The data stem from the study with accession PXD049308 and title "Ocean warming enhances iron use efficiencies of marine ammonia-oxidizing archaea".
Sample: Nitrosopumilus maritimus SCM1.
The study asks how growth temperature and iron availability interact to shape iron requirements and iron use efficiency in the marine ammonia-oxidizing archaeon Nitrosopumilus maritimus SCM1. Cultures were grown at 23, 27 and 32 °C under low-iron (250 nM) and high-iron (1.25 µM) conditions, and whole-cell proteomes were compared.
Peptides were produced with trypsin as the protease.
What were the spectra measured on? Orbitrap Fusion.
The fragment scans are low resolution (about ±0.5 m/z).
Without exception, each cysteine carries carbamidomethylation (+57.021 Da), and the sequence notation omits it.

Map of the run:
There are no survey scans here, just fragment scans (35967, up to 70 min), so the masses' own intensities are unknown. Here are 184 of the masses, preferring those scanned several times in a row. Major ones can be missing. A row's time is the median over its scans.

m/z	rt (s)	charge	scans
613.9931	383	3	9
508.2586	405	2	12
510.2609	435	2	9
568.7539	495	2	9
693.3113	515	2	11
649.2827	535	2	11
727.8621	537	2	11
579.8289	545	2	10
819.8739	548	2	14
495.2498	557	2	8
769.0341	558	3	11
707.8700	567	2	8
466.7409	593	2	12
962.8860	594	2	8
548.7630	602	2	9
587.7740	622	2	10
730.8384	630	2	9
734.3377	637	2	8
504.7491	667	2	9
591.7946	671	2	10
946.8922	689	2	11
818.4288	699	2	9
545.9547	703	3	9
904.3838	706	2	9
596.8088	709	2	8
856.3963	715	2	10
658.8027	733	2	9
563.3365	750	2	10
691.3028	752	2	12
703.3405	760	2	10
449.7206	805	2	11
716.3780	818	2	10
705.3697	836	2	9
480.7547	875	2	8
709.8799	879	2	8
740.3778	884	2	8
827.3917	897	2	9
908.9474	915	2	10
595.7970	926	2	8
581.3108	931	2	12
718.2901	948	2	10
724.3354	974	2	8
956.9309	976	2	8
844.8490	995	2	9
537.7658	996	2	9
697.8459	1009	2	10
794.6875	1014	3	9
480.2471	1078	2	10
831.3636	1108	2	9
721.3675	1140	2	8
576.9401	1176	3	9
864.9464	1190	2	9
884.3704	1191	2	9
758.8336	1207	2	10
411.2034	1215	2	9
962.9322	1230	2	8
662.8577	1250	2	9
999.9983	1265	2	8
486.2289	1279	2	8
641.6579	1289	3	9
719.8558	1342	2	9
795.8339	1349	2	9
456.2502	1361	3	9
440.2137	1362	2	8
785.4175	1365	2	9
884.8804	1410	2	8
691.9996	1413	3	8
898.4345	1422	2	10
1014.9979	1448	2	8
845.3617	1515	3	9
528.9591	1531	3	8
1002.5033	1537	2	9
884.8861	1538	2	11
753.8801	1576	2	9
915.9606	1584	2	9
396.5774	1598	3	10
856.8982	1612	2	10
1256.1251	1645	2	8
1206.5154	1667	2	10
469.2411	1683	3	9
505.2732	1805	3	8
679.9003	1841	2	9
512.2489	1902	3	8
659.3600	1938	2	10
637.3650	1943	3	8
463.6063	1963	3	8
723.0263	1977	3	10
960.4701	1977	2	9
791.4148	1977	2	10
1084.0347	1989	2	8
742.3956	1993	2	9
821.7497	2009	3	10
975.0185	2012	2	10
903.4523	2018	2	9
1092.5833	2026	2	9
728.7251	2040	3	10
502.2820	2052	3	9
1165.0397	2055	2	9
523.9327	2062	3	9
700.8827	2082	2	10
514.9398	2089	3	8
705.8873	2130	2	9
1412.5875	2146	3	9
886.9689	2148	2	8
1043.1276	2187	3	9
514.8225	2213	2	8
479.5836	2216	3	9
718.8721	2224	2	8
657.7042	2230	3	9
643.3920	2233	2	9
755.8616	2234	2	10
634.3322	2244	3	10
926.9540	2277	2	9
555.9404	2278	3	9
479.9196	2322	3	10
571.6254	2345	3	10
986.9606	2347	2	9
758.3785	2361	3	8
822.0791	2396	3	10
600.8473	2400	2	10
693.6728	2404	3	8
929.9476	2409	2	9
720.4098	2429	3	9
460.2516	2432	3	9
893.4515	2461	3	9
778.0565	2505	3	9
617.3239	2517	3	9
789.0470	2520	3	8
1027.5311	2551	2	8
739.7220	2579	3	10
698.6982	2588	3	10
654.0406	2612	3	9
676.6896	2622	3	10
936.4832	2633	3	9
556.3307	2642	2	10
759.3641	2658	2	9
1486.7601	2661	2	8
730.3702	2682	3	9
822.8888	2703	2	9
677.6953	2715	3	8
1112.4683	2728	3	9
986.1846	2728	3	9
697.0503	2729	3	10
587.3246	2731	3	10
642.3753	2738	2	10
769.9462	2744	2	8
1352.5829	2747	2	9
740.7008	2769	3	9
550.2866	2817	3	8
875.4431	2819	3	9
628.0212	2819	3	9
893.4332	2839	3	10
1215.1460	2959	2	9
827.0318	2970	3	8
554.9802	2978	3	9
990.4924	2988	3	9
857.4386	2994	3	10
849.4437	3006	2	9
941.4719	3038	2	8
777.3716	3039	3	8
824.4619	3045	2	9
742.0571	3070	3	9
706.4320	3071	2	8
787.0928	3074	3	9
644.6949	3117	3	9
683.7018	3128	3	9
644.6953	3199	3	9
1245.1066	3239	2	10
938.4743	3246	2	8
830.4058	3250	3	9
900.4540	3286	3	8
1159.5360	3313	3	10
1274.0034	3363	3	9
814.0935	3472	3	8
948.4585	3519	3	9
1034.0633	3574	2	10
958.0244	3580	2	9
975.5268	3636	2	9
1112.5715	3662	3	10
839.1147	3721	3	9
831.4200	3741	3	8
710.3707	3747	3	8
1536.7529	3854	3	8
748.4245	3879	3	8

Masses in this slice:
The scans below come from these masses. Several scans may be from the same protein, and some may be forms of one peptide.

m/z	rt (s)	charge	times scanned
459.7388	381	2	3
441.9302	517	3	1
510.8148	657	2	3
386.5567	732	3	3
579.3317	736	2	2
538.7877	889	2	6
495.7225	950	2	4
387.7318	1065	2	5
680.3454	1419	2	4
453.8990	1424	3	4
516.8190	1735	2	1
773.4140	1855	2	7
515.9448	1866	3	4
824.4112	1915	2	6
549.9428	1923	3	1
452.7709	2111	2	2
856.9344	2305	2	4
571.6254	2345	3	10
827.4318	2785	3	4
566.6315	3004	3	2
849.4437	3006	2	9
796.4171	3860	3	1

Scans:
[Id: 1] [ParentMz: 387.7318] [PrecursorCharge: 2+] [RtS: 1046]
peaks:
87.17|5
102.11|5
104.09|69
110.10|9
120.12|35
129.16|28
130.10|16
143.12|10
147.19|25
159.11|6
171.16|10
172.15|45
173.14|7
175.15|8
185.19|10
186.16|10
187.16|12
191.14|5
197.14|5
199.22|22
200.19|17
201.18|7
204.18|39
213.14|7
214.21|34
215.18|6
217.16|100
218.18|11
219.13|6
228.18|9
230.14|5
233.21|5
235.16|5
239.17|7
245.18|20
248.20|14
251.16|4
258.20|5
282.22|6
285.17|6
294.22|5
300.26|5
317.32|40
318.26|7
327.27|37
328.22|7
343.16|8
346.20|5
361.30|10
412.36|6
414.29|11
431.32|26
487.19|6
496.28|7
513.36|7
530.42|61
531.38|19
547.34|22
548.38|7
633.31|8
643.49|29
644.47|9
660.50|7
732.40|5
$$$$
Best hit: MLVNIGK
Posterior probability: 99%
Alternative assignments: none close
Protein: 3-hydroxypropionate--CoA ligase [ADP-forming] (Nmar_1309, A9A2G6)
Labelled peaks:
| m/z | ion |
|---|---|
| 129.16 | y1-H2O |
| 147.19 | y1 |
| 186.16 | y2-H2O |
| 187.16 | y2-NH3 |
| 204.18 | y2 |
| 217.16 | a2 |
| 228.18 | b2-NH3 |
| 245.18 | b2 |
| 300.26 | y3-NH3 |
| 317.32 | y3 |
| 414.29 | y4-NH3 |
| 431.32 | y4 |
| 513.36 | y5-NH3 |
| 530.42 | y5 |
| 531.38 | y5 isotope |
| 643.49 | y6 |
| 644.47 | y6 isotope |

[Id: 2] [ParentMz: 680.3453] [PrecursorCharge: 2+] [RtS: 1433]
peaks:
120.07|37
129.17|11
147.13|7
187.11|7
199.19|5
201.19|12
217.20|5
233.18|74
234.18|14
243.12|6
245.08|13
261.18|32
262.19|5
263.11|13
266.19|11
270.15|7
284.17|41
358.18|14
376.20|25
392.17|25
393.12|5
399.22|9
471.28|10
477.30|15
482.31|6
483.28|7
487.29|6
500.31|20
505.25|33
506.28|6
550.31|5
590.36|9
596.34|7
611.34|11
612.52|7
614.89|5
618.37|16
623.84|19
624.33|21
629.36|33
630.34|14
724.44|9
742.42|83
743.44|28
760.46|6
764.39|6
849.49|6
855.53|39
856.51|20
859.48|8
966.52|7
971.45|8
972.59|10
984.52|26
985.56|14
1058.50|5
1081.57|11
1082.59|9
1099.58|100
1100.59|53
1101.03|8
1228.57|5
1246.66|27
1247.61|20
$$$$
Best hit: IFDEIIETDHK
Posterior probability: 99%
Alternative assignments: none close
Protein: 3-hydroxypropionate--CoA ligase [ADP-forming] (Nmar_1309, A9A2G6)
Labelled peaks:
| m/z | ion |
|---|---|
| 120.07 | Imm-F |
| 129.17 | y1-H2O |
| 147.13 | y1 |
| 233.18 | a2 |
| 243.12 | b2-H2O |
| 261.18 | b2 |
| 266.19 | y2-H2O |
| 284.17 | y2 |
| 358.18 | b3-H2O |
| 376.20 | b3 |
| 399.22 | y3 |
| 477.30 | a4 |
| 482.31 | y4-H2O |
| 483.28 | y4-NH3 |
| 487.29 | b4-H2O |
| 500.31 | y4 |
| 505.25 | b4 |
| 506.28 | b4 isotope |
| 550.31 | y9^2+ |
| 590.36 | a5 |
| 611.34 | y5-H2O |
| 614.89 | y10-H2O^2+ |
| 618.37 | b5 |
| 623.84 | y10^2+ |
| 629.36 | y5 |
| 630.34 | y5 isotope |
| 724.44 | y6-H2O |
| 742.42 | y6 |
| 743.44 | y6 isotope |
| 855.53 | y7 |
| 856.51 | y7 isotope |
| 966.52 | y8-H2O |
| 984.52 | y8 |
| 985.56 | y8 isotope |
| 1058.50 | b9-H2O |
| 1081.57 | y9-H2O |
| 1099.58 | y9 |
| 1100.59 | y9 isotope |
| 1228.57 | y10-H2O |
| 1246.66 | y10 |
| 1247.61 | y10 isotope |

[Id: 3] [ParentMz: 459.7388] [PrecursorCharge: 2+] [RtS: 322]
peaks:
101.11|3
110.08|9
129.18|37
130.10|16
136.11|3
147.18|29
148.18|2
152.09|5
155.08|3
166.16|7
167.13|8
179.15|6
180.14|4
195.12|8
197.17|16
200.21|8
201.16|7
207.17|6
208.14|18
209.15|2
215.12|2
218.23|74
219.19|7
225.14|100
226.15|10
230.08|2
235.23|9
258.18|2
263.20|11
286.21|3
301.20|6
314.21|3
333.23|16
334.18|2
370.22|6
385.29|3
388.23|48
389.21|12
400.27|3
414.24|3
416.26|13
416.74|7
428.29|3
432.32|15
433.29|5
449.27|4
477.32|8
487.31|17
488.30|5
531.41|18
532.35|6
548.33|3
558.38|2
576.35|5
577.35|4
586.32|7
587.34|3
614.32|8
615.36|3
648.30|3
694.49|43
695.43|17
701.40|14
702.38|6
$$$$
Best hit: SHYVVDAK
Posterior probability: 99%
Alternative assignments: none close
Protein: 3-hydroxypropionate--CoA ligase [ADP-forming] (Nmar_1309, A9A2G6)
Labelled peaks:
| m/z | ion |
|---|---|
| 110.08 | Imm-H |
| 129.18 | y1-H2O |
| 136.11 | Imm-Y |
| 147.18 | y1 |
| 197.17 | a2 |
| 200.21 | y2-H2O |
| 207.17 | b2-H2O |
| 218.23 | y2 |
| 225.14 | b2 |
| 333.23 | y3 |
| 370.22 | b3-H2O |
| 388.23 | b3 |
| 389.21 | b3 isotope |
| 416.26 | y7^2+ |
| 432.32 | y4 |
| 433.29 | y4 isotope |
| 487.31 | b4 |
| 488.30 | b4 isotope |
| 531.41 | y5 |
| 532.35 | y5 isotope |
| 558.38 | a5 |
| 586.32 | b5 |
| 587.34 | b5 isotope |
| 694.49 | y6 |
| 695.43 | y6 isotope |
| 701.40 | b6 |
| 702.38 | b6 isotope |

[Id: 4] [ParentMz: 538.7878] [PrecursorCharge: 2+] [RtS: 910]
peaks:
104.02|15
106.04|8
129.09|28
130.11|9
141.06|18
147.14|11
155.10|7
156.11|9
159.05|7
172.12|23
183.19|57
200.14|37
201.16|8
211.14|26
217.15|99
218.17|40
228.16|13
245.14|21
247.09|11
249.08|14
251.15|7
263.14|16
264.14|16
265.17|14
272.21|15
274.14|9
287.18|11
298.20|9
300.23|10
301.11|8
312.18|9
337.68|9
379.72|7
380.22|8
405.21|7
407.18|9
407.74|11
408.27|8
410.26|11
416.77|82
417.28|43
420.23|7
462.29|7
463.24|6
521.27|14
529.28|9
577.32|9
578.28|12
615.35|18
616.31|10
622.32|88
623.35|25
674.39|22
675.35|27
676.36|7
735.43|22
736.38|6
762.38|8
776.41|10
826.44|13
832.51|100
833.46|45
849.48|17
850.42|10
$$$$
Best hit: MLPITTSDAK
Posterior probability: 99%
Alternative assignments: none close
Protein: 3-hydroxypropionate--CoA ligase [ADP-forming] (Nmar_1309, A9A2G6)
Labelled peaks:
| m/z | ion |
|---|---|
| 129.09 | y1-H2O |
| 147.14 | y1 |
| 200.14 | y2-H2O |
| 217.15 | a2 |
| 218.17 | y2 |
| 245.14 | b2 |
| 416.77 | y8^2+ |
| 420.23 | y4 |
| 521.27 | y5 |
| 622.32 | y6 |
| 623.35 | y6 isotope |
| 735.43 | y7 |
| 736.38 | y7 isotope |
| 832.51 | y8 |
| 833.46 | y8 isotope |

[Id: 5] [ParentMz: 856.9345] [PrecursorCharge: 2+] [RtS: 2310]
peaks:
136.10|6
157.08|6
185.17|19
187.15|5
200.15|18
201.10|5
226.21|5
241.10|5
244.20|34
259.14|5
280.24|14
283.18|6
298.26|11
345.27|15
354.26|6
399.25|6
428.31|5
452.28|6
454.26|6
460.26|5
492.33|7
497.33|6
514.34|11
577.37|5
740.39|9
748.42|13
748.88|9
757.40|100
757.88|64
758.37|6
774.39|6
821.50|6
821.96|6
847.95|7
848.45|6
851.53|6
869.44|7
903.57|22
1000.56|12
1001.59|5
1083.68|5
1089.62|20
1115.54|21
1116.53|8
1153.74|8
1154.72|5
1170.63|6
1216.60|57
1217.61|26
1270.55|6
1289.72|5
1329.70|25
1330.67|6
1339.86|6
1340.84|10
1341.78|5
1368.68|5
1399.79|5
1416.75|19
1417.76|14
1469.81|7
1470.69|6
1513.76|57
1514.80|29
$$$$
Best hit: AKPSITDMETFFTPK
Posterior probability: 99%
Alternative assignments: none close
Protein: 3-hydroxypropionate--CoA ligase [ADP-forming] (Nmar_1309, A9A2G6)
Labelled peaks:
| m/z | ion |
|---|---|
| 200.15 | b2 |
| 226.21 | y2-H2O |
| 244.20 | y2 |
| 280.24 | b3-NH3 |
| 345.27 | y3 |
| 492.33 | y4 |
| 497.33 | b5 |
| 740.39 | y6 |
| 748.42 | y13-H2O^2+ |
| 757.40 | y13^2+ |
| 821.50 | y14^2+ |
| 847.95 | parent-H2O^2+ |
| 851.53 | y7-H2O |
| 869.44 | y7 |
| 1000.56 | y8 |
| 1001.59 | y8 isotope |
| 1115.54 | y9 |
| 1116.53 | y9 isotope |
| 1216.60 | y10 |
| 1217.61 | y10 isotope |
| 1329.70 | y11 |
| 1330.67 | y11 isotope |
| 1368.68 | b12 |
| 1399.79 | y12-NH3 |
| 1416.75 | y12 |
| 1417.76 | y12 isotope |
| 1469.81 | b13 |
| 1470.69 | b13 isotope |
| 1513.76 | y13 |
| 1514.80 | y13 isotope |

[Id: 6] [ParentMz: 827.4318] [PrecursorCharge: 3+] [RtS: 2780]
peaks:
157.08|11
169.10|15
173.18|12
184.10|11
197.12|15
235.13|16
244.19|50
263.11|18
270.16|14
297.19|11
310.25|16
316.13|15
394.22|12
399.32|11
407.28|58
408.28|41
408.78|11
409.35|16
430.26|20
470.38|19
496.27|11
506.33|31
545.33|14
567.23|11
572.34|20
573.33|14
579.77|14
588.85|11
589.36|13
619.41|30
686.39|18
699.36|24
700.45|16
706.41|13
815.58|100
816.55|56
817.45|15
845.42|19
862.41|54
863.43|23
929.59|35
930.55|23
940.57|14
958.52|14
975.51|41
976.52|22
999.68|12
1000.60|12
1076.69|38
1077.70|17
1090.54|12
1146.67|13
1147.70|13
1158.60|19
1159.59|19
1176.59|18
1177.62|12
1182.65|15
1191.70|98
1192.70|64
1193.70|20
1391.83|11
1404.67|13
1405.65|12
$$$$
Best hit: LGVENADYINSIDFNPVIVYPK
Posterior probability: 99%
Alternative assignments: none close
Protein: 3-hydroxypropionate--CoA ligase [ADP-forming] (Nmar_1309, A9A2G6)
Labelled peaks:
| m/z | ion |
|---|---|
| 244.19 | y2 |
| 270.16 | b3 |
| 310.25 | y5^2+ |
| 399.32 | b4 |
| 407.28 | y3 |
| 496.27 | b5-NH3 |
| 506.33 | y4 |
| 567.23 | b6-NH3 |
| 579.77 | b11-H2O^2+ |
| 588.85 | b11^2+ |
| 619.41 | y5 |
| 699.36 | b7 |
| 815.58 | y7 |
| 816.55 | y7 isotope |
| 845.42 | b8-NH3 |
| 862.41 | b8 |
| 863.43 | b8 isotope |
| 929.59 | y8 |
| 930.55 | y8 isotope |
| 958.52 | b9-NH3 |
| 975.51 | b9 |
| 976.52 | b9 isotope |
| 1076.69 | y9 |
| 1077.70 | y9 isotope |
| 1146.67 | y20-H2O^2+ |
| 1158.60 | b11-H2O or b21-H2O^2+ |
| 1176.59 | b11 |
| 1177.62 | b11 isotope |
| 1191.70 | y10 |
| 1192.70 | y10 isotope |
| 1391.83 | y12 |
| 1404.67 | b13 |
| 1405.65 | b13 isotope |

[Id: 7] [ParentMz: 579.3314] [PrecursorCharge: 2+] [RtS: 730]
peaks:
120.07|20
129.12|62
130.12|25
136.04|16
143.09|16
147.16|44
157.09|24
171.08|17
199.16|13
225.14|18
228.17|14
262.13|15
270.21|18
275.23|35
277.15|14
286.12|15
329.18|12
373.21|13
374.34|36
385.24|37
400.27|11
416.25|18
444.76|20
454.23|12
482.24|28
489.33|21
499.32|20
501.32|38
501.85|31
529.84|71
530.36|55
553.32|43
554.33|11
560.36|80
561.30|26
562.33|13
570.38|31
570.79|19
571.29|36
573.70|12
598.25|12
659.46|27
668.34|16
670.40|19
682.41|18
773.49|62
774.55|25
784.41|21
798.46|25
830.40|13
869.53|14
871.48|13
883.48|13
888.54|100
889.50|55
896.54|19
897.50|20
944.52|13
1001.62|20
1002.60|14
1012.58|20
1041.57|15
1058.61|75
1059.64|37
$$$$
Best hit: VGLDNVADVKK
Posterior probability: 99%
Alternative assignments: none close
Protein: 3-hydroxypropionate--CoA ligase [ADP-forming] (Nmar_1309, A9A2G6)
Labelled peaks:
| m/z | ion |
|---|---|
| 129.12 | a2 |
| 147.16 | y1 |
| 157.09 | b2 |
| 270.21 | b3 |
| 275.23 | y2 |
| 374.34 | y3 |
| 385.24 | b4 |
| 444.76 | y8^2+ |
| 482.24 | b5-NH3 |
| 489.33 | y4 |
| 499.32 | b5 |
| 501.32 | y9^2+ |
| 529.84 | y10^2+ |
| 560.36 | y5 |
| 561.30 | y5 isotope |
| 570.38 | parent-H2O^2+ |
| 598.25 | b6 |
| 659.46 | y6 |
| 773.49 | y7 |
| 774.55 | y7 isotope |
| 784.41 | b8 |
| 871.48 | y8-NH3 |
| 883.48 | b9 |
| 888.54 | y8 |
| 889.50 | y8 isotope |
| 1001.62 | y9 |
| 1002.60 | y9 isotope |
| 1041.57 | y10-NH3 |
| 1058.61 | y10 |
| 1059.64 | y10 isotope |

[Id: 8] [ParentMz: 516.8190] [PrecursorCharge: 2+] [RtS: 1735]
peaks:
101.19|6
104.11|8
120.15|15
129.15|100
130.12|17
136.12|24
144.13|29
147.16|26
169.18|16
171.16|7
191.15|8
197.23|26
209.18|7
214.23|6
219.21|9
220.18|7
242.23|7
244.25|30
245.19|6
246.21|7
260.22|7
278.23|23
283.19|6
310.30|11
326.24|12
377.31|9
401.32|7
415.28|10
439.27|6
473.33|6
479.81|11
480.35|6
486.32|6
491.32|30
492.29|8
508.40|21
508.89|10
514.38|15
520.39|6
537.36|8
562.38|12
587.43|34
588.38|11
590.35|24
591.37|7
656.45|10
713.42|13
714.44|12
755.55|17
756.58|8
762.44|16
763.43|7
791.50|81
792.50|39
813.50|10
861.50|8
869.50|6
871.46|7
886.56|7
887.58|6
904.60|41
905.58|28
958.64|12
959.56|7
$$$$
Best hit: KIGFPLVMK
Posterior probability: 99%
Alternative assignments: none close
Protein: 3-hydroxypropionate--CoA ligase [ADP-forming] (Nmar_1309, A9A2G6)
Labelled peaks:
| m/z | ion |
|---|---|
| 101.19 | a1 |
| 104.11 | Imm-M |
| 120.15 | Imm-F |
| 129.15 | y1-H2O |
| 147.16 | y1 |
| 214.23 | a2 |
| 242.23 | b2 |
| 260.22 | y2-H2O |
| 278.23 | y2 |
| 377.31 | y3 |
| 473.33 | y4-NH3 |
| 587.43 | y5 |
| 588.38 | y5 isotope |
| 656.45 | b6 |
| 755.55 | b7 |
| 756.58 | b7 isotope |
| 791.50 | y7 |
| 792.50 | y7 isotope |
| 869.50 | b8-NH3 |
| 886.56 | b8 |
| 904.60 | y8 |
| 905.58 | y8 isotope |

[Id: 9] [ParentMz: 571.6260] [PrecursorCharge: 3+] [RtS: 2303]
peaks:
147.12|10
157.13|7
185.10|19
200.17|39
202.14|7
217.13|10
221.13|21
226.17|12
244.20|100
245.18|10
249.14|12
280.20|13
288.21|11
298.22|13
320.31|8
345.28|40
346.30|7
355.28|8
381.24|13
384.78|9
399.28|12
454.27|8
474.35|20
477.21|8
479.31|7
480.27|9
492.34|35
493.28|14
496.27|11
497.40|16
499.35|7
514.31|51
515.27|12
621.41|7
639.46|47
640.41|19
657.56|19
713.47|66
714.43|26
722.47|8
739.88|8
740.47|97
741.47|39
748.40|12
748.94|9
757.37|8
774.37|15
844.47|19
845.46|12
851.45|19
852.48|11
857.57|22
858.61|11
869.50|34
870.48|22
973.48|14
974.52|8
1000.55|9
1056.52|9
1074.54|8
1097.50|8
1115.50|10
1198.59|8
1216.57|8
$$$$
The same neutral mass as scan 5, at another charge and at about the same time. Shared peaks include that scan's y3, y4, y6, y7, y8, y9, y10 and y13^2+.
Best hit: AKPSITDMETFFTPK
Posterior probability: 99%
Alternative assignments: none close
Protein: 3-hydroxypropionate--CoA ligase [ADP-forming] (Nmar_1309, A9A2G6)
Labelled peaks:
| m/z | ion |
|---|---|
| 147.12 | y1 |
| 200.17 | b2 |
| 226.17 | y2-H2O |
| 244.20 | y2 |
| 249.14 | b5^2+ |
| 280.20 | b3-NH3 |
| 320.31 | y5^2+ |
| 345.28 | y3 |
| 474.35 | y4-H2O |
| 479.31 | b5-H2O |
| 480.27 | b5-NH3 |
| 492.34 | y4 |
| 493.28 | y4 isotope |
| 497.40 | b5 |
| 621.41 | y5-H2O |
| 639.46 | y5 |
| 640.41 | y5 isotope |
| 713.47 | b7 |
| 714.43 | b7 isotope |
| 722.47 | y6-H2O |
| 740.47 | y6 |
| 741.47 | y6 isotope |
| 748.40 | y13-H2O^2+ |
| 757.37 | y13^2+ |
| 844.47 | b8 |
| 845.46 | b8 isotope |
| 851.45 | y7-H2O |
| 852.48 | y7-H2O isotope |
| 869.50 | y7 |
| 870.48 | y7 isotope |
| 973.48 | b9 |
| 974.52 | b9 isotope |
| 1000.55 | y8 |
| 1056.52 | b10-H2O |
| 1074.54 | b10 |
| 1097.50 | y9-H2O |
| 1115.50 | y9 |
| 1198.59 | y10-H2O |
| 1216.57 | y10 |

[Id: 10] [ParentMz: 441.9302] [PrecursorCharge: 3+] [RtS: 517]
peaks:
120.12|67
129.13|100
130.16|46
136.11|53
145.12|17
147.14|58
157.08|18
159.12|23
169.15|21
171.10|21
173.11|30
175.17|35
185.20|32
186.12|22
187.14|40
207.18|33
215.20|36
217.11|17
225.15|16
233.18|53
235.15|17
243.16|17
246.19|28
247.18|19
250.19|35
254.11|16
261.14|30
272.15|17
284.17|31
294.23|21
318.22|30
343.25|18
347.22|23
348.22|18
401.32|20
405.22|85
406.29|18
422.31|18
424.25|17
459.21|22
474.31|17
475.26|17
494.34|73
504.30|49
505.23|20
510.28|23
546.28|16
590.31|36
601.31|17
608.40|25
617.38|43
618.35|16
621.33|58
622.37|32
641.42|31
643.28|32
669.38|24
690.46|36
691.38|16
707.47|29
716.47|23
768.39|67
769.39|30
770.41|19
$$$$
Best hit: KGVHSVVIVSGGGK
Posterior probability: 99%
Alternative assignments: none close
Protein: 3-hydroxypropionate--CoA ligase [ADP-forming] (Nmar_1309, A9A2G6)
Labelled peaks:
| m/z | ion |
|---|---|
| 129.13 | y1-H2O |
| 147.14 | y1 |
| 169.15 | b2-NH3 |
| 243.16 | y3-H2O |
| 261.14 | y3 |
| 318.22 | y4 |
| 405.22 | y5 |
| 406.29 | y5 isotope |
| 422.31 | b4 |
| 504.30 | y6 |
| 505.23 | y6 isotope |
| 608.40 | b6 |
| 617.38 | y7 |
| 618.35 | y7 isotope |
| 707.47 | b7 |
| 716.47 | y8 |

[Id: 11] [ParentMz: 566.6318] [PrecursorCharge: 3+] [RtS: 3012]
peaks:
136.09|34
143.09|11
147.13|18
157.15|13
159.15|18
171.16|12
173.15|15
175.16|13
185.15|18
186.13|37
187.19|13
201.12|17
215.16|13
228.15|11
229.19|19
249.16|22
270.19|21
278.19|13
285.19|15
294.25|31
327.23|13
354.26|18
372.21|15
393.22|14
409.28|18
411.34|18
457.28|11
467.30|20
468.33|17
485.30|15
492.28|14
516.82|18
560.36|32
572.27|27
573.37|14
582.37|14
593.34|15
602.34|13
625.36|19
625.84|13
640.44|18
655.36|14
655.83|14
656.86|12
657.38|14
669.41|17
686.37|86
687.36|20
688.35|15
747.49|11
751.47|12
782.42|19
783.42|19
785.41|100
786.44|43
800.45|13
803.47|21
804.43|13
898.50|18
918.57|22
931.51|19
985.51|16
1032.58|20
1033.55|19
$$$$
Best hit: IGNSILDSLVNYDFK
Posterior probability: 99%
Alternative assignments: none close
Protein: 3-hydroxypropionate--CoA ligase [ADP-forming] (Nmar_1309, A9A2G6)
Labelled peaks:
| m/z | ion |
|---|---|
| 136.09 | Imm-Y |
| 143.09 | a2 or b3^2+ |
| 147.13 | y1 |
| 171.16 | b2 |
| 285.19 | b3 |
| 294.25 | y2 |
| 354.26 | b4-H2O |
| 372.21 | b4 |
| 409.28 | y3 |
| 457.28 | b9^2+ or a5 |
| 467.30 | b5-H2O |
| 485.30 | b5 |
| 572.27 | y4 |
| 686.37 | y5 |
| 687.36 | y5 isotope |
| 785.41 | y6 |
| 786.44 | y6 isotope |
| 800.45 | b8 |
| 898.50 | y7 |
| 985.51 | y8 |

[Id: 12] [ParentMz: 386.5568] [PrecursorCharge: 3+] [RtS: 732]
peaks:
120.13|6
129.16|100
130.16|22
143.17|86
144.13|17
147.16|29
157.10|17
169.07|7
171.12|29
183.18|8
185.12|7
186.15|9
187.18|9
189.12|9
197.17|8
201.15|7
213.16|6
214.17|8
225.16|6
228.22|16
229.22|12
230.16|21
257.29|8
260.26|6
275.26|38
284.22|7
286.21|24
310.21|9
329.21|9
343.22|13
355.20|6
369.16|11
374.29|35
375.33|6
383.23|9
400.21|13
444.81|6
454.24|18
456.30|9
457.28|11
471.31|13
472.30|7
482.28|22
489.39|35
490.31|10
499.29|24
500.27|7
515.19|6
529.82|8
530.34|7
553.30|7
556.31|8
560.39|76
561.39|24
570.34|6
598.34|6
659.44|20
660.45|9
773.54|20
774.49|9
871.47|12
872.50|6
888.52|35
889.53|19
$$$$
Same neutral mass as scan 7, at another charge and at about the same time. Recurring here: that scan's y3, y4, y5, y6, y7, y8, y8^2+ and y10^2+.
Best hit: VGLDNVADVKK
Posterior probability: 99%
Alternative assignments: none close
Protein: 3-hydroxypropionate--CoA ligase [ADP-forming] (Nmar_1309, A9A2G6)
Labelled peaks:
| m/z | ion |
|---|---|
| 129.16 | a2 or y1-H2O |
| 147.16 | y1 |
| 157.10 | b2 |
| 257.29 | y2-H2O |
| 275.26 | y2 |
| 374.29 | y3 |
| 375.33 | y3 isotope |
| 444.81 | y8^2+ |
| 482.28 | b5-NH3 |
| 489.39 | y4 |
| 490.31 | y4 isotope |
| 499.29 | b5 |
| 500.27 | b5 isotope |
| 529.82 | y10^2+ |
| 560.39 | y5 |
| 561.39 | y5 isotope |
| 598.34 | b6 |
| 659.44 | y6 |
| 660.45 | y6 isotope |
| 773.54 | y7 |
| 774.49 | y7 isotope |
| 871.47 | y8-NH3 |
| 872.50 | y8-NH3 isotope |
| 888.52 | y8 |
| 889.53 | y8 isotope |

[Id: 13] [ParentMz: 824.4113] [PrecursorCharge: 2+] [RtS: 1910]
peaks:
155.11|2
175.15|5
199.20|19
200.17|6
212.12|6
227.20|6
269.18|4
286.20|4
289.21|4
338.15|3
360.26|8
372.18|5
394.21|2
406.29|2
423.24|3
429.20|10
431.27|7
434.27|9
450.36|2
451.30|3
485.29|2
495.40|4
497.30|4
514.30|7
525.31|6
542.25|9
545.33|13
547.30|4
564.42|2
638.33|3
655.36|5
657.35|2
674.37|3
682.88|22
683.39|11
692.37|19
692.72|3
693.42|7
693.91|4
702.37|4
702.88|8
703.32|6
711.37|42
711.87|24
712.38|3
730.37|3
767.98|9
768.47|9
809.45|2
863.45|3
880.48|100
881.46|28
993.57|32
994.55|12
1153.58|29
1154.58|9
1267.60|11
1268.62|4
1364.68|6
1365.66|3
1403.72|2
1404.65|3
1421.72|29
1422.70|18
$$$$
Best hit: IIGPNCIGMFNAANR
Posterior probability: 99%
Alternative assignments: none close
Protein: 3-hydroxypropionate--CoA ligase [ADP-forming] (Nmar_1309, A9A2G6)
Labelled peaks:
| m/z | ion |
|---|---|
| 175.15 | y1 |
| 199.20 | a2 |
| 227.20 | b2 |
| 289.21 | y2 |
| 360.26 | y3 |
| 431.27 | y4 |
| 495.40 | b5 |
| 497.30 | y9^2+ |
| 545.33 | y5 |
| 638.33 | b6-NH3 |
| 655.36 | b6 |
| 674.37 | y6-H2O |
| 682.88 | y12^2+ |
| 692.37 | y6 |
| 711.37 | y13^2+ |
| 767.98 | y14^2+ |
| 768.47 | b7 |
| 863.45 | y8-NH3 |
| 880.48 | y8 |
| 881.46 | y8 isotope |
| 993.57 | y9 |
| 994.55 | y9 isotope |
| 1153.58 | y10 |
| 1154.58 | y10 isotope |
| 1267.60 | y11 |
| 1268.62 | y11 isotope |
| 1364.68 | y12 |
| 1365.66 | y12 isotope |
| 1403.72 | y13-H2O |
| 1404.65 | y13-NH3 |
| 1421.72 | y13 |
| 1422.70 | y13 isotope |

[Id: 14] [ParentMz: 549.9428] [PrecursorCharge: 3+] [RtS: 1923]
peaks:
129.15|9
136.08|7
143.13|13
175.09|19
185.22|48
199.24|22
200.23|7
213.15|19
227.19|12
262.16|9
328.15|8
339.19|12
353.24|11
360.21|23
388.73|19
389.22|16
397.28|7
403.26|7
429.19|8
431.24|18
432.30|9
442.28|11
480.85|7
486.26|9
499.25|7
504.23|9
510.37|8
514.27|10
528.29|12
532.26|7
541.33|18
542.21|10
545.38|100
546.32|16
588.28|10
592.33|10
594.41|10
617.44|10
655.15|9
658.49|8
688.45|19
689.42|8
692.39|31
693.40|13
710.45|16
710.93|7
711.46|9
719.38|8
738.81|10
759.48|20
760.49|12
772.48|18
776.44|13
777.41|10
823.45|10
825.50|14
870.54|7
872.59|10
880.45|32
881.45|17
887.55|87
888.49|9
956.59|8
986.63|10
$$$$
The same neutral mass as scan 13, in a different charge state and at about the same time. The peaks in common include scan 13's b2, y1, y3, y4, y5, y6 and y8.
Best hit: IIGPNCIGMFNAANR
Posterior probability: 99%
Alternative assignments: none close
Protein: 3-hydroxypropionate--CoA ligase [ADP-forming] (Nmar_1309, A9A2G6)
Labelled peaks:
| m/z | ion |
|---|---|
| 175.09 | y1 |
| 199.24 | a2 |
| 227.19 | b2 |
| 360.21 | y3 |
| 403.26 | y7-H2O^2+ |
| 431.24 | y4 |
| 528.29 | y5-NH3 |
| 545.38 | y5 |
| 546.32 | y5 isotope |
| 692.39 | y6 |
| 693.40 | y6 isotope |
| 823.45 | y7 |
| 825.50 | b8 |
| 880.45 | y8 |
| 881.45 | y8 isotope |
| 956.59 | b9 |

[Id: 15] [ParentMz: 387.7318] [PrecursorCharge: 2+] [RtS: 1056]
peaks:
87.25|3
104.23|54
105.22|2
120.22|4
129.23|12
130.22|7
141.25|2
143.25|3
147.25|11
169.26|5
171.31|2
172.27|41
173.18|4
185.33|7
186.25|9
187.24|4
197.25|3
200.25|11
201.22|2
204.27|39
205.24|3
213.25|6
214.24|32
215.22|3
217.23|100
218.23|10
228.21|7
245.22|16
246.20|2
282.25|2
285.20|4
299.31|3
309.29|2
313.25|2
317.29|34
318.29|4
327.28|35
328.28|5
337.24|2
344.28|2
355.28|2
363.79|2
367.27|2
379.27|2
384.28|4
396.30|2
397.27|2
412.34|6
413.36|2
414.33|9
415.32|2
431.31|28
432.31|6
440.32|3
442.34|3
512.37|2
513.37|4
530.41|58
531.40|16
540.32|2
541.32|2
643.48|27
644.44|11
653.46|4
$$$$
The same precursor as scan 1 and at about the same time. Shared peaks include scan 1's b2, y1, y2, y3, y4, y5 and y6.
Best hit: MLVNIGK
Posterior probability: 99%
Alternative assignments: none close
Protein: 3-hydroxypropionate--CoA ligase [ADP-forming] (Nmar_1309, A9A2G6)
Labelled peaks:
| m/z | ion |
|---|---|
| 129.23 | y1-H2O |
| 147.25 | y1 |
| 186.25 | y2-H2O |
| 204.27 | y2 |
| 217.23 | a2 |
| 245.22 | b2 |
| 299.31 | y3-H2O |
| 317.29 | y3 |
| 414.33 | y4-NH3 |
| 415.32 | y4-NH3 isotope |
| 431.31 | y4 |
| 432.31 | y4 isotope |
| 440.32 | b4-H2O |
| 513.37 | y5-NH3 |
| 530.41 | y5 |
| 531.40 | y5 isotope |
| 643.48 | y6 |
| 644.44 | y6 isotope |

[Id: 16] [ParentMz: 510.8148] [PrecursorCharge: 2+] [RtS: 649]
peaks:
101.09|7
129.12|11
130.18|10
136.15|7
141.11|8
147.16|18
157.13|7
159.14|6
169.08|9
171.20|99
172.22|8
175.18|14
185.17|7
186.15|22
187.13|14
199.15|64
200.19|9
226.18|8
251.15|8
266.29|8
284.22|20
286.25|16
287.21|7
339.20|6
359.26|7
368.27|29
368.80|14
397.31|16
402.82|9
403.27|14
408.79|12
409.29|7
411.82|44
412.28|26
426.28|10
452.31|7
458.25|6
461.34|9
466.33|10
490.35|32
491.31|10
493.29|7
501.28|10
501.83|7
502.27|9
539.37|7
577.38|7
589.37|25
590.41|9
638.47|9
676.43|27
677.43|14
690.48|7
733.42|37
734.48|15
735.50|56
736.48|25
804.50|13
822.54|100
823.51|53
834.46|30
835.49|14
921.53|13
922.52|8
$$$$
Best hit: VVSPQILHK
Posterior probability: 99%
Alternative assignments: none close
Protein: 3-hydroxypropionate--CoA ligase [ADP-forming] (Nmar_1309, A9A2G6)
Labelled peaks:
| m/z | ion |
|---|---|
| 129.12 | y1-H2O |
| 147.16 | y1 |
| 171.20 | a2 |
| 199.15 | b2 |
| 266.29 | y2-H2O |
| 284.22 | y2 |
| 286.25 | b3 |
| 368.27 | y6^2+ |
| 397.31 | y3 |
| 411.82 | y7^2+ |
| 452.31 | y8-H2O^2+ |
| 461.34 | y8^2+ |
| 501.83 | parent-H2O^2+ |
| 638.47 | y5 |
| 735.50 | y6 |
| 736.48 | y6 isotope |
| 804.50 | y7-H2O |
| 822.54 | y7 |
| 823.51 | y7 isotope |
| 921.53 | y8 |
| 922.52 | y8 isotope |

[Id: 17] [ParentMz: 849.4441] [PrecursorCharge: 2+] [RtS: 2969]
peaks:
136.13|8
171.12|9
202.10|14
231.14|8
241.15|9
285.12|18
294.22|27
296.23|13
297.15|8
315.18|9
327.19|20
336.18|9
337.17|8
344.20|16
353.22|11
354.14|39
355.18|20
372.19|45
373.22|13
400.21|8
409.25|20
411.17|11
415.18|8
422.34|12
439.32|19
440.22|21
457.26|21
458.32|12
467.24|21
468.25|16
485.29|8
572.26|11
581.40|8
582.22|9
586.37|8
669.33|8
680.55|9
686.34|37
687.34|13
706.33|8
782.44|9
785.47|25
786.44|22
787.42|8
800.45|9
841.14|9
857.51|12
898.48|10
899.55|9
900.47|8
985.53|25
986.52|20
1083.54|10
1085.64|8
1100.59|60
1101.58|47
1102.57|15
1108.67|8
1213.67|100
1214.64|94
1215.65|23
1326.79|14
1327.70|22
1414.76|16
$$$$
The same neutral mass as scan 11, in a different charge state. Recurring here: that scan's b8, y2, y3, y4, y5, y6, y7 and y8.
Best hit: IGNSILDSLVNYDFK
Posterior probability: 99%
Alternative assignments: none close
Protein: 3-hydroxypropionate--CoA ligase [ADP-forming] (Nmar_1309, A9A2G6)
Labelled peaks:
| m/z | ion |
|---|---|
| 136.13 | Imm-Y |
| 171.12 | b2 |
| 285.12 | b3 |
| 294.22 | y2 |
| 344.20 | a4 |
| 354.14 | b4-H2O |
| 372.19 | b4 |
| 373.22 | b4 isotope |
| 409.25 | y3 |
| 457.26 | a5 |
| 467.24 | b5-H2O |
| 485.29 | b5 |
| 572.26 | y4 |
| 581.40 | b6-NH3 |
| 669.33 | y5-NH3 |
| 686.34 | y5 |
| 687.34 | y5 isotope |
| 782.44 | b8-H2O |
| 785.47 | y6 |
| 800.45 | b8 |
| 898.48 | y7 |
| 985.53 | y8 |
| 986.52 | y8 isotope |
| 1083.54 | y9-NH3 |
| 1100.59 | y9 |
| 1101.58 | y9 isotope |
| 1108.67 | b11-H2O |
| 1213.67 | y10 |
| 1214.64 | y10 isotope |
| 1326.79 | y11 |

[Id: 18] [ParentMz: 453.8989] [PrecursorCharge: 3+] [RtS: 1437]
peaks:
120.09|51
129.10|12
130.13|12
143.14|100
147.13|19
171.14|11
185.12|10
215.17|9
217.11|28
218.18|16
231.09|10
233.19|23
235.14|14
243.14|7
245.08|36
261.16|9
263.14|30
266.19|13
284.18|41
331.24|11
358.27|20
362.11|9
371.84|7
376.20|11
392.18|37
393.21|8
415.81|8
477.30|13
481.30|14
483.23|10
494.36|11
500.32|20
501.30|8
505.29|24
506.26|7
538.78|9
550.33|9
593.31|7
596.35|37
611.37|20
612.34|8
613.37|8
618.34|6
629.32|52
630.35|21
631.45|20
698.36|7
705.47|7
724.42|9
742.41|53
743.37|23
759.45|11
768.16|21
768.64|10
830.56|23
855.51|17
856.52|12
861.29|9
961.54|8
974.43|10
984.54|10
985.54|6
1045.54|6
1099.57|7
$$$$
The same neutral mass as scan 2, in a different charge state and at about the same time. The peaks in common include scan 2's y2, y4, y5, y6, y7, y8, y9 and y9^2+.
Best hit: IFDEIIETDHK
Posterior probability: 99%
Alternative assignments: none close
Protein: 3-hydroxypropionate--CoA ligase [ADP-forming] (Nmar_1309, A9A2G6)
Labelled peaks:
| m/z | ion |
|---|---|
| 120.09 | Imm-F |
| 129.10 | y1-H2O |
| 130.13 | y1-NH3 |
| 147.13 | y1 |
| 233.19 | a2 |
| 243.14 | b2-H2O |
| 261.16 | b2 |
| 266.19 | y2-H2O |
| 284.18 | y2 |
| 371.84 | y6^2+ |
| 376.20 | b3 |
| 477.30 | a4 |
| 481.30 | b8^2+ |
| 483.23 | y4-NH3 |
| 500.32 | y4 |
| 501.30 | y4 isotope |
| 505.29 | b4 |
| 506.26 | b4 isotope |
| 538.78 | b9^2+ |
| 550.33 | y9^2+ |
| 618.34 | b5 |
| 629.32 | y5 |
| 630.35 | y5 isotope |
| 724.42 | y6-H2O |
| 742.41 | y6 |
| 743.37 | y6 isotope |
| 855.51 | y7 |
| 856.52 | y7 isotope |
| 961.54 | b8 |
| 984.54 | y8 |
| 985.54 | y8 isotope |
| 1099.57 | y9 |

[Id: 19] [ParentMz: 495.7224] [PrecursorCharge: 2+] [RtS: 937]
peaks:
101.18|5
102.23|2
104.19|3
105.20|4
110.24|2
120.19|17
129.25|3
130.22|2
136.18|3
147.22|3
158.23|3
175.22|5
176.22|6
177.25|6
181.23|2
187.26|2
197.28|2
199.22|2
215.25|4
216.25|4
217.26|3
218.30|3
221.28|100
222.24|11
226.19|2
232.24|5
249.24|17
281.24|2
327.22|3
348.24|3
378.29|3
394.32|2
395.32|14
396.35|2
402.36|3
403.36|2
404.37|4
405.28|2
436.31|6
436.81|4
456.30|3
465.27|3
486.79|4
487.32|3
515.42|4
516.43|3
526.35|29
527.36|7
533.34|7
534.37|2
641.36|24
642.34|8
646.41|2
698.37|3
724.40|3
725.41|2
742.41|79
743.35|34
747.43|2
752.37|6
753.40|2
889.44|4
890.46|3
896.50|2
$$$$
Best hit: TFTDMYGR
Posterior probability: 99%
Alternative assignments: none close
Protein: 3-hydroxypropionate--CoA ligase [ADP-forming] (Nmar_1309, A9A2G6)
Labelled peaks:
| m/z | ion |
|---|---|
| 104.19 | Imm-M |
| 120.19 | Imm-F |
| 136.18 | Imm-Y |
| 158.23 | y1-NH3 |
| 175.22 | y1 |
| 215.25 | y2-NH3 |
| 221.28 | a2 |
| 232.24 | y2 |
| 249.24 | b2 |
| 378.29 | y3-NH3 |
| 395.32 | y3 |
| 396.35 | y3 isotope |
| 465.27 | b4 |
| 526.35 | y4 |
| 527.36 | y4 isotope |
| 641.36 | y5 |
| 642.34 | y5 isotope |
| 724.40 | y6-H2O |
| 742.41 | y6 |
| 743.35 | y6 isotope |
| 889.44 | y7 |
| 890.46 | y7 isotope |

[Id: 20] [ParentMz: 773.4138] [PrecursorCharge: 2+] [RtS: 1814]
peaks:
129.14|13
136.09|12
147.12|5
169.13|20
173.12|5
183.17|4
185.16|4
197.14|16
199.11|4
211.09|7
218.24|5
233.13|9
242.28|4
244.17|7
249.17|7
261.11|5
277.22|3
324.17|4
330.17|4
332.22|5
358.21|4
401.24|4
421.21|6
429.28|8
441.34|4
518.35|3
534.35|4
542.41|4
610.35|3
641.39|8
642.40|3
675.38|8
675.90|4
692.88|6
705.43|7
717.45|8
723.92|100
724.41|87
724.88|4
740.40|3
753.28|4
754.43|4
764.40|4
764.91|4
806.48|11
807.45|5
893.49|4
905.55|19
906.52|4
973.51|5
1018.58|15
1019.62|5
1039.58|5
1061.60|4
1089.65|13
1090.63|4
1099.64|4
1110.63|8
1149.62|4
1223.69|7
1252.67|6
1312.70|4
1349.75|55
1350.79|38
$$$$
Best hit: VPPYALVTSAEEAAK
Posterior probability: 99%
Alternative assignments: none close
Protein: 3-hydroxypropionate--CoA ligase [ADP-forming] (Nmar_1309, A9A2G6)
Labelled peaks:
| m/z | ion |
|---|---|
| 129.14 | y1-H2O |
| 136.09 | Imm-Y |
| 147.12 | y1 |
| 169.13 | a2 |
| 197.14 | b2 |
| 218.24 | y2 |
| 277.22 | b3-NH3 |
| 401.24 | y4-NH3 |
| 429.28 | a4 |
| 641.39 | b6 |
| 642.40 | b6 isotope |
| 675.38 | y13^2+ |
| 705.43 | y7 |
| 723.92 | y14^2+ |
| 740.40 | b7 |
| 806.48 | y8 |
| 807.45 | y8 isotope |
| 905.55 | y9 |
| 906.52 | y9 isotope |
| 1018.58 | y10 |
| 1019.62 | y10 isotope |
| 1089.65 | y11 |
| 1090.63 | y11 isotope |
| 1110.63 | b11-H2O |
| 1252.67 | y12 |
| 1349.75 | y13 |
| 1350.79 | y13 isotope |

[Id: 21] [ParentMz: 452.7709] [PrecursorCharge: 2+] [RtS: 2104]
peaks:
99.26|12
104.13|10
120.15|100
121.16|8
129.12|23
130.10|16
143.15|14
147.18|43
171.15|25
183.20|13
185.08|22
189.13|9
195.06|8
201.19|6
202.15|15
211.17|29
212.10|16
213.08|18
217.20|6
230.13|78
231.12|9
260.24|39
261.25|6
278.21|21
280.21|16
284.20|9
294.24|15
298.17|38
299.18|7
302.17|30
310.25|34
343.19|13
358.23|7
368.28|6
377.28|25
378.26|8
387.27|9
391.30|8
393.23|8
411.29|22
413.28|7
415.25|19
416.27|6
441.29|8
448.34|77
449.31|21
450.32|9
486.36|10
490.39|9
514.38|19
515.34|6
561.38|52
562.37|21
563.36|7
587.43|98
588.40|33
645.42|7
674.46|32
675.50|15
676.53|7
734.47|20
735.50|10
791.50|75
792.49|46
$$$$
Against scan 8, the neutral mass is about 128.10 Da lighter. Recurring here: that scan's y1, y2, y3, y5 and y7.
Best hit: IGFPLVMK
Posterior probability: 99%
Alternative assignments: none close
Protein: 3-hydroxypropionate--CoA ligase [ADP-forming] (Nmar_1309, A9A2G6)
Labelled peaks:
| m/z | ion |
|---|---|
| 104.13 | Imm-M |
| 120.15 | Imm-F |
| 129.12 | y1-H2O |
| 143.15 | a2 |
| 147.18 | y1 |
| 171.15 | b2 |
| 260.24 | y2-H2O |
| 278.21 | y2 |
| 294.24 | y5^2+ |
| 377.28 | y3 |
| 378.26 | y3 isotope |
| 415.25 | b4 |
| 416.27 | b4 isotope |
| 490.39 | y4 |
| 587.43 | y5 |
| 588.40 | y5 isotope |
| 734.47 | y6 |
| 735.50 | y6 isotope |
| 791.50 | y7 |
| 792.49 | y7 isotope |

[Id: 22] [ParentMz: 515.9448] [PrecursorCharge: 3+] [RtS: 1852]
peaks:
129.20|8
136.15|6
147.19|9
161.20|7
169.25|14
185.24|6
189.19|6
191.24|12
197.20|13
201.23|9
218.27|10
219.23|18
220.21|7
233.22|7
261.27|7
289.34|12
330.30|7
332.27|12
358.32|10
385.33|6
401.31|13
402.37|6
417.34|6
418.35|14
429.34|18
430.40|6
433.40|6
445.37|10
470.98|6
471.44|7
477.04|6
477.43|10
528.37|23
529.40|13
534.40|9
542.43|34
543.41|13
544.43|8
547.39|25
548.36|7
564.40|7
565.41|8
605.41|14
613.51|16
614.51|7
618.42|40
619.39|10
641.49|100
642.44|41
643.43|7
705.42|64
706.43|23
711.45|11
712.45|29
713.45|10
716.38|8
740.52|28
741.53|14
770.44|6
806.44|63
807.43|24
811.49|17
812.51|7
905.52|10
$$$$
Same neutral mass as scan 20, in a different charge state. Recurring here: scan 20's b2, b6, b7, y1, y2, y7, y8 and y9.
Best hit: VPPYALVTSAEEAAK
Posterior probability: 99%
Alternative assignments: none close
Protein: 3-hydroxypropionate--CoA ligase [ADP-forming] (Nmar_1309, A9A2G6)
Labelled peaks:
| m/z | ion |
|---|---|
| 129.20 | y1-H2O |
| 136.15 | Imm-Y |
| 147.19 | y1 |
| 169.25 | a2 |
| 197.20 | b2 |
| 201.23 | y2-NH3 |
| 218.27 | y2 |
| 289.34 | y3 |
| 401.31 | y4-NH3 |
| 418.35 | y4 |
| 429.34 | a4 |
| 528.37 | b5 |
| 547.39 | y5 |
| 548.36 | y5 isotope |
| 618.42 | y6 |
| 619.39 | y6 isotope |
| 641.49 | b6 |
| 642.44 | b6 isotope |
| 705.42 | y7 |
| 706.43 | y7 isotope |
| 740.52 | b7 |
| 741.53 | b7 isotope |
| 806.44 | y8 |
| 807.43 | y8 isotope |
| 905.52 | y9 |

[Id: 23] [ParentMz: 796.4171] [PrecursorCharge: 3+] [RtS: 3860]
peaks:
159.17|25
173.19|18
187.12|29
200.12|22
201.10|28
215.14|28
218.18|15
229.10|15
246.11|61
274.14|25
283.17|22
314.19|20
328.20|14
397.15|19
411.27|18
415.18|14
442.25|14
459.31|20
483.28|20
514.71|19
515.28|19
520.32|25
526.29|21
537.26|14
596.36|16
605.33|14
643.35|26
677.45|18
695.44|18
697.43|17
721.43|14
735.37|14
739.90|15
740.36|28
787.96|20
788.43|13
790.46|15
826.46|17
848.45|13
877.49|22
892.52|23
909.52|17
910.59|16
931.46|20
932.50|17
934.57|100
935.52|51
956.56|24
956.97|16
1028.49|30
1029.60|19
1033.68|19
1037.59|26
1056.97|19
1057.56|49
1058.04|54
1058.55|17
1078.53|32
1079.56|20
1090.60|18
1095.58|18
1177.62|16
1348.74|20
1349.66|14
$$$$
Best hit: VDLVVVSVDLSMTPPVLEDCAK at M+1
Posterior probability: 85%
Alternative assignments: none close
Protein: 3-hydroxypropionate--CoA ligase [ADP-forming] (Nmar_1309, A9A2G6)
Labelled peaks:
| m/z | ion |
|---|---|
| 187.12 | a2 |
| 200.12 | y2-H2O |
| 201.10 | y2-NH3 |
| 215.14 | b2 |
| 218.18 | y2 |
| 328.20 | b3 |
| 514.71 | y9^2+ |
| 526.29 | b5 |
| 735.37 | y6 |
| 788.43 | y14^2+ |
| 790.46 | parent-H2O^3+ |
| 826.46 | b16^2+ |
| 931.46 | y8 |
| 1028.49 | y9 |
| 1029.60 | y9 isotope |

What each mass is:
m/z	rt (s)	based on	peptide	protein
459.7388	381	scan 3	SHYVVDAK	Nmar_1309
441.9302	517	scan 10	KGVHSVVIVSGGGK	Nmar_1309
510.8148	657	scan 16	VVSPQILHK	Nmar_1309
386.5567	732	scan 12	VGLDNVADVKK	Nmar_1309
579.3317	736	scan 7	VGLDNVADVKK	Nmar_1309
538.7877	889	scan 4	MLPITTSDAK	Nmar_1309
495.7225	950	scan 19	TFTDMYGR	Nmar_1309
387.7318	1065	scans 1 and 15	MLVNIGK	Nmar_1309
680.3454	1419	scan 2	IFDEIIETDHK	Nmar_1309
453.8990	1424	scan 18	IFDEIIETDHK	Nmar_1309
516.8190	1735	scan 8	KIGFPLVMK	Nmar_1309
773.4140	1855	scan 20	VPPYALVTSAEEAAK	Nmar_1309
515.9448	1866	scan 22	VPPYALVTSAEEAAK	Nmar_1309
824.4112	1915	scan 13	IIGPNCIGMFNAANR	Nmar_1309
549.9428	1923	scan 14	IIGPNCIGMFNAANR	Nmar_1309
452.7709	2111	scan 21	IGFPLVMK	Nmar_1309
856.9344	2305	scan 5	AKPSITDMETFFTPK	Nmar_1309
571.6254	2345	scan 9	AKPSITDMETFFTPK	Nmar_1309
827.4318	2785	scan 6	LGVENADYINSIDFNPVIVYPK	Nmar_1309
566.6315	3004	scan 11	IGNSILDSLVNYDFK	Nmar_1309
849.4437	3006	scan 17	IGNSILDSLVNYDFK	Nmar_1309
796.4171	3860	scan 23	VDLVVVSVDLSMTPPVLEDCAK at M+1	Nmar_1309

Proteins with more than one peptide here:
- Scans 1, 2, 3, 4, 5, 6, 7, 8, 9, 10, 11, 12, 13, 14, 15, 16, 17, 18, 19, 20, 21, 22 and 23: 16 peptides of 3-hydroxypropionate--CoA ligase [ADP-forming] (Nmar_1309, A9A2G6). These scans cover residues 7-17, 35-49, 53-70, 78-96, 153-162, 191-227, 242-256, 270-284, 313-348 and 372-386 of its 705 residues.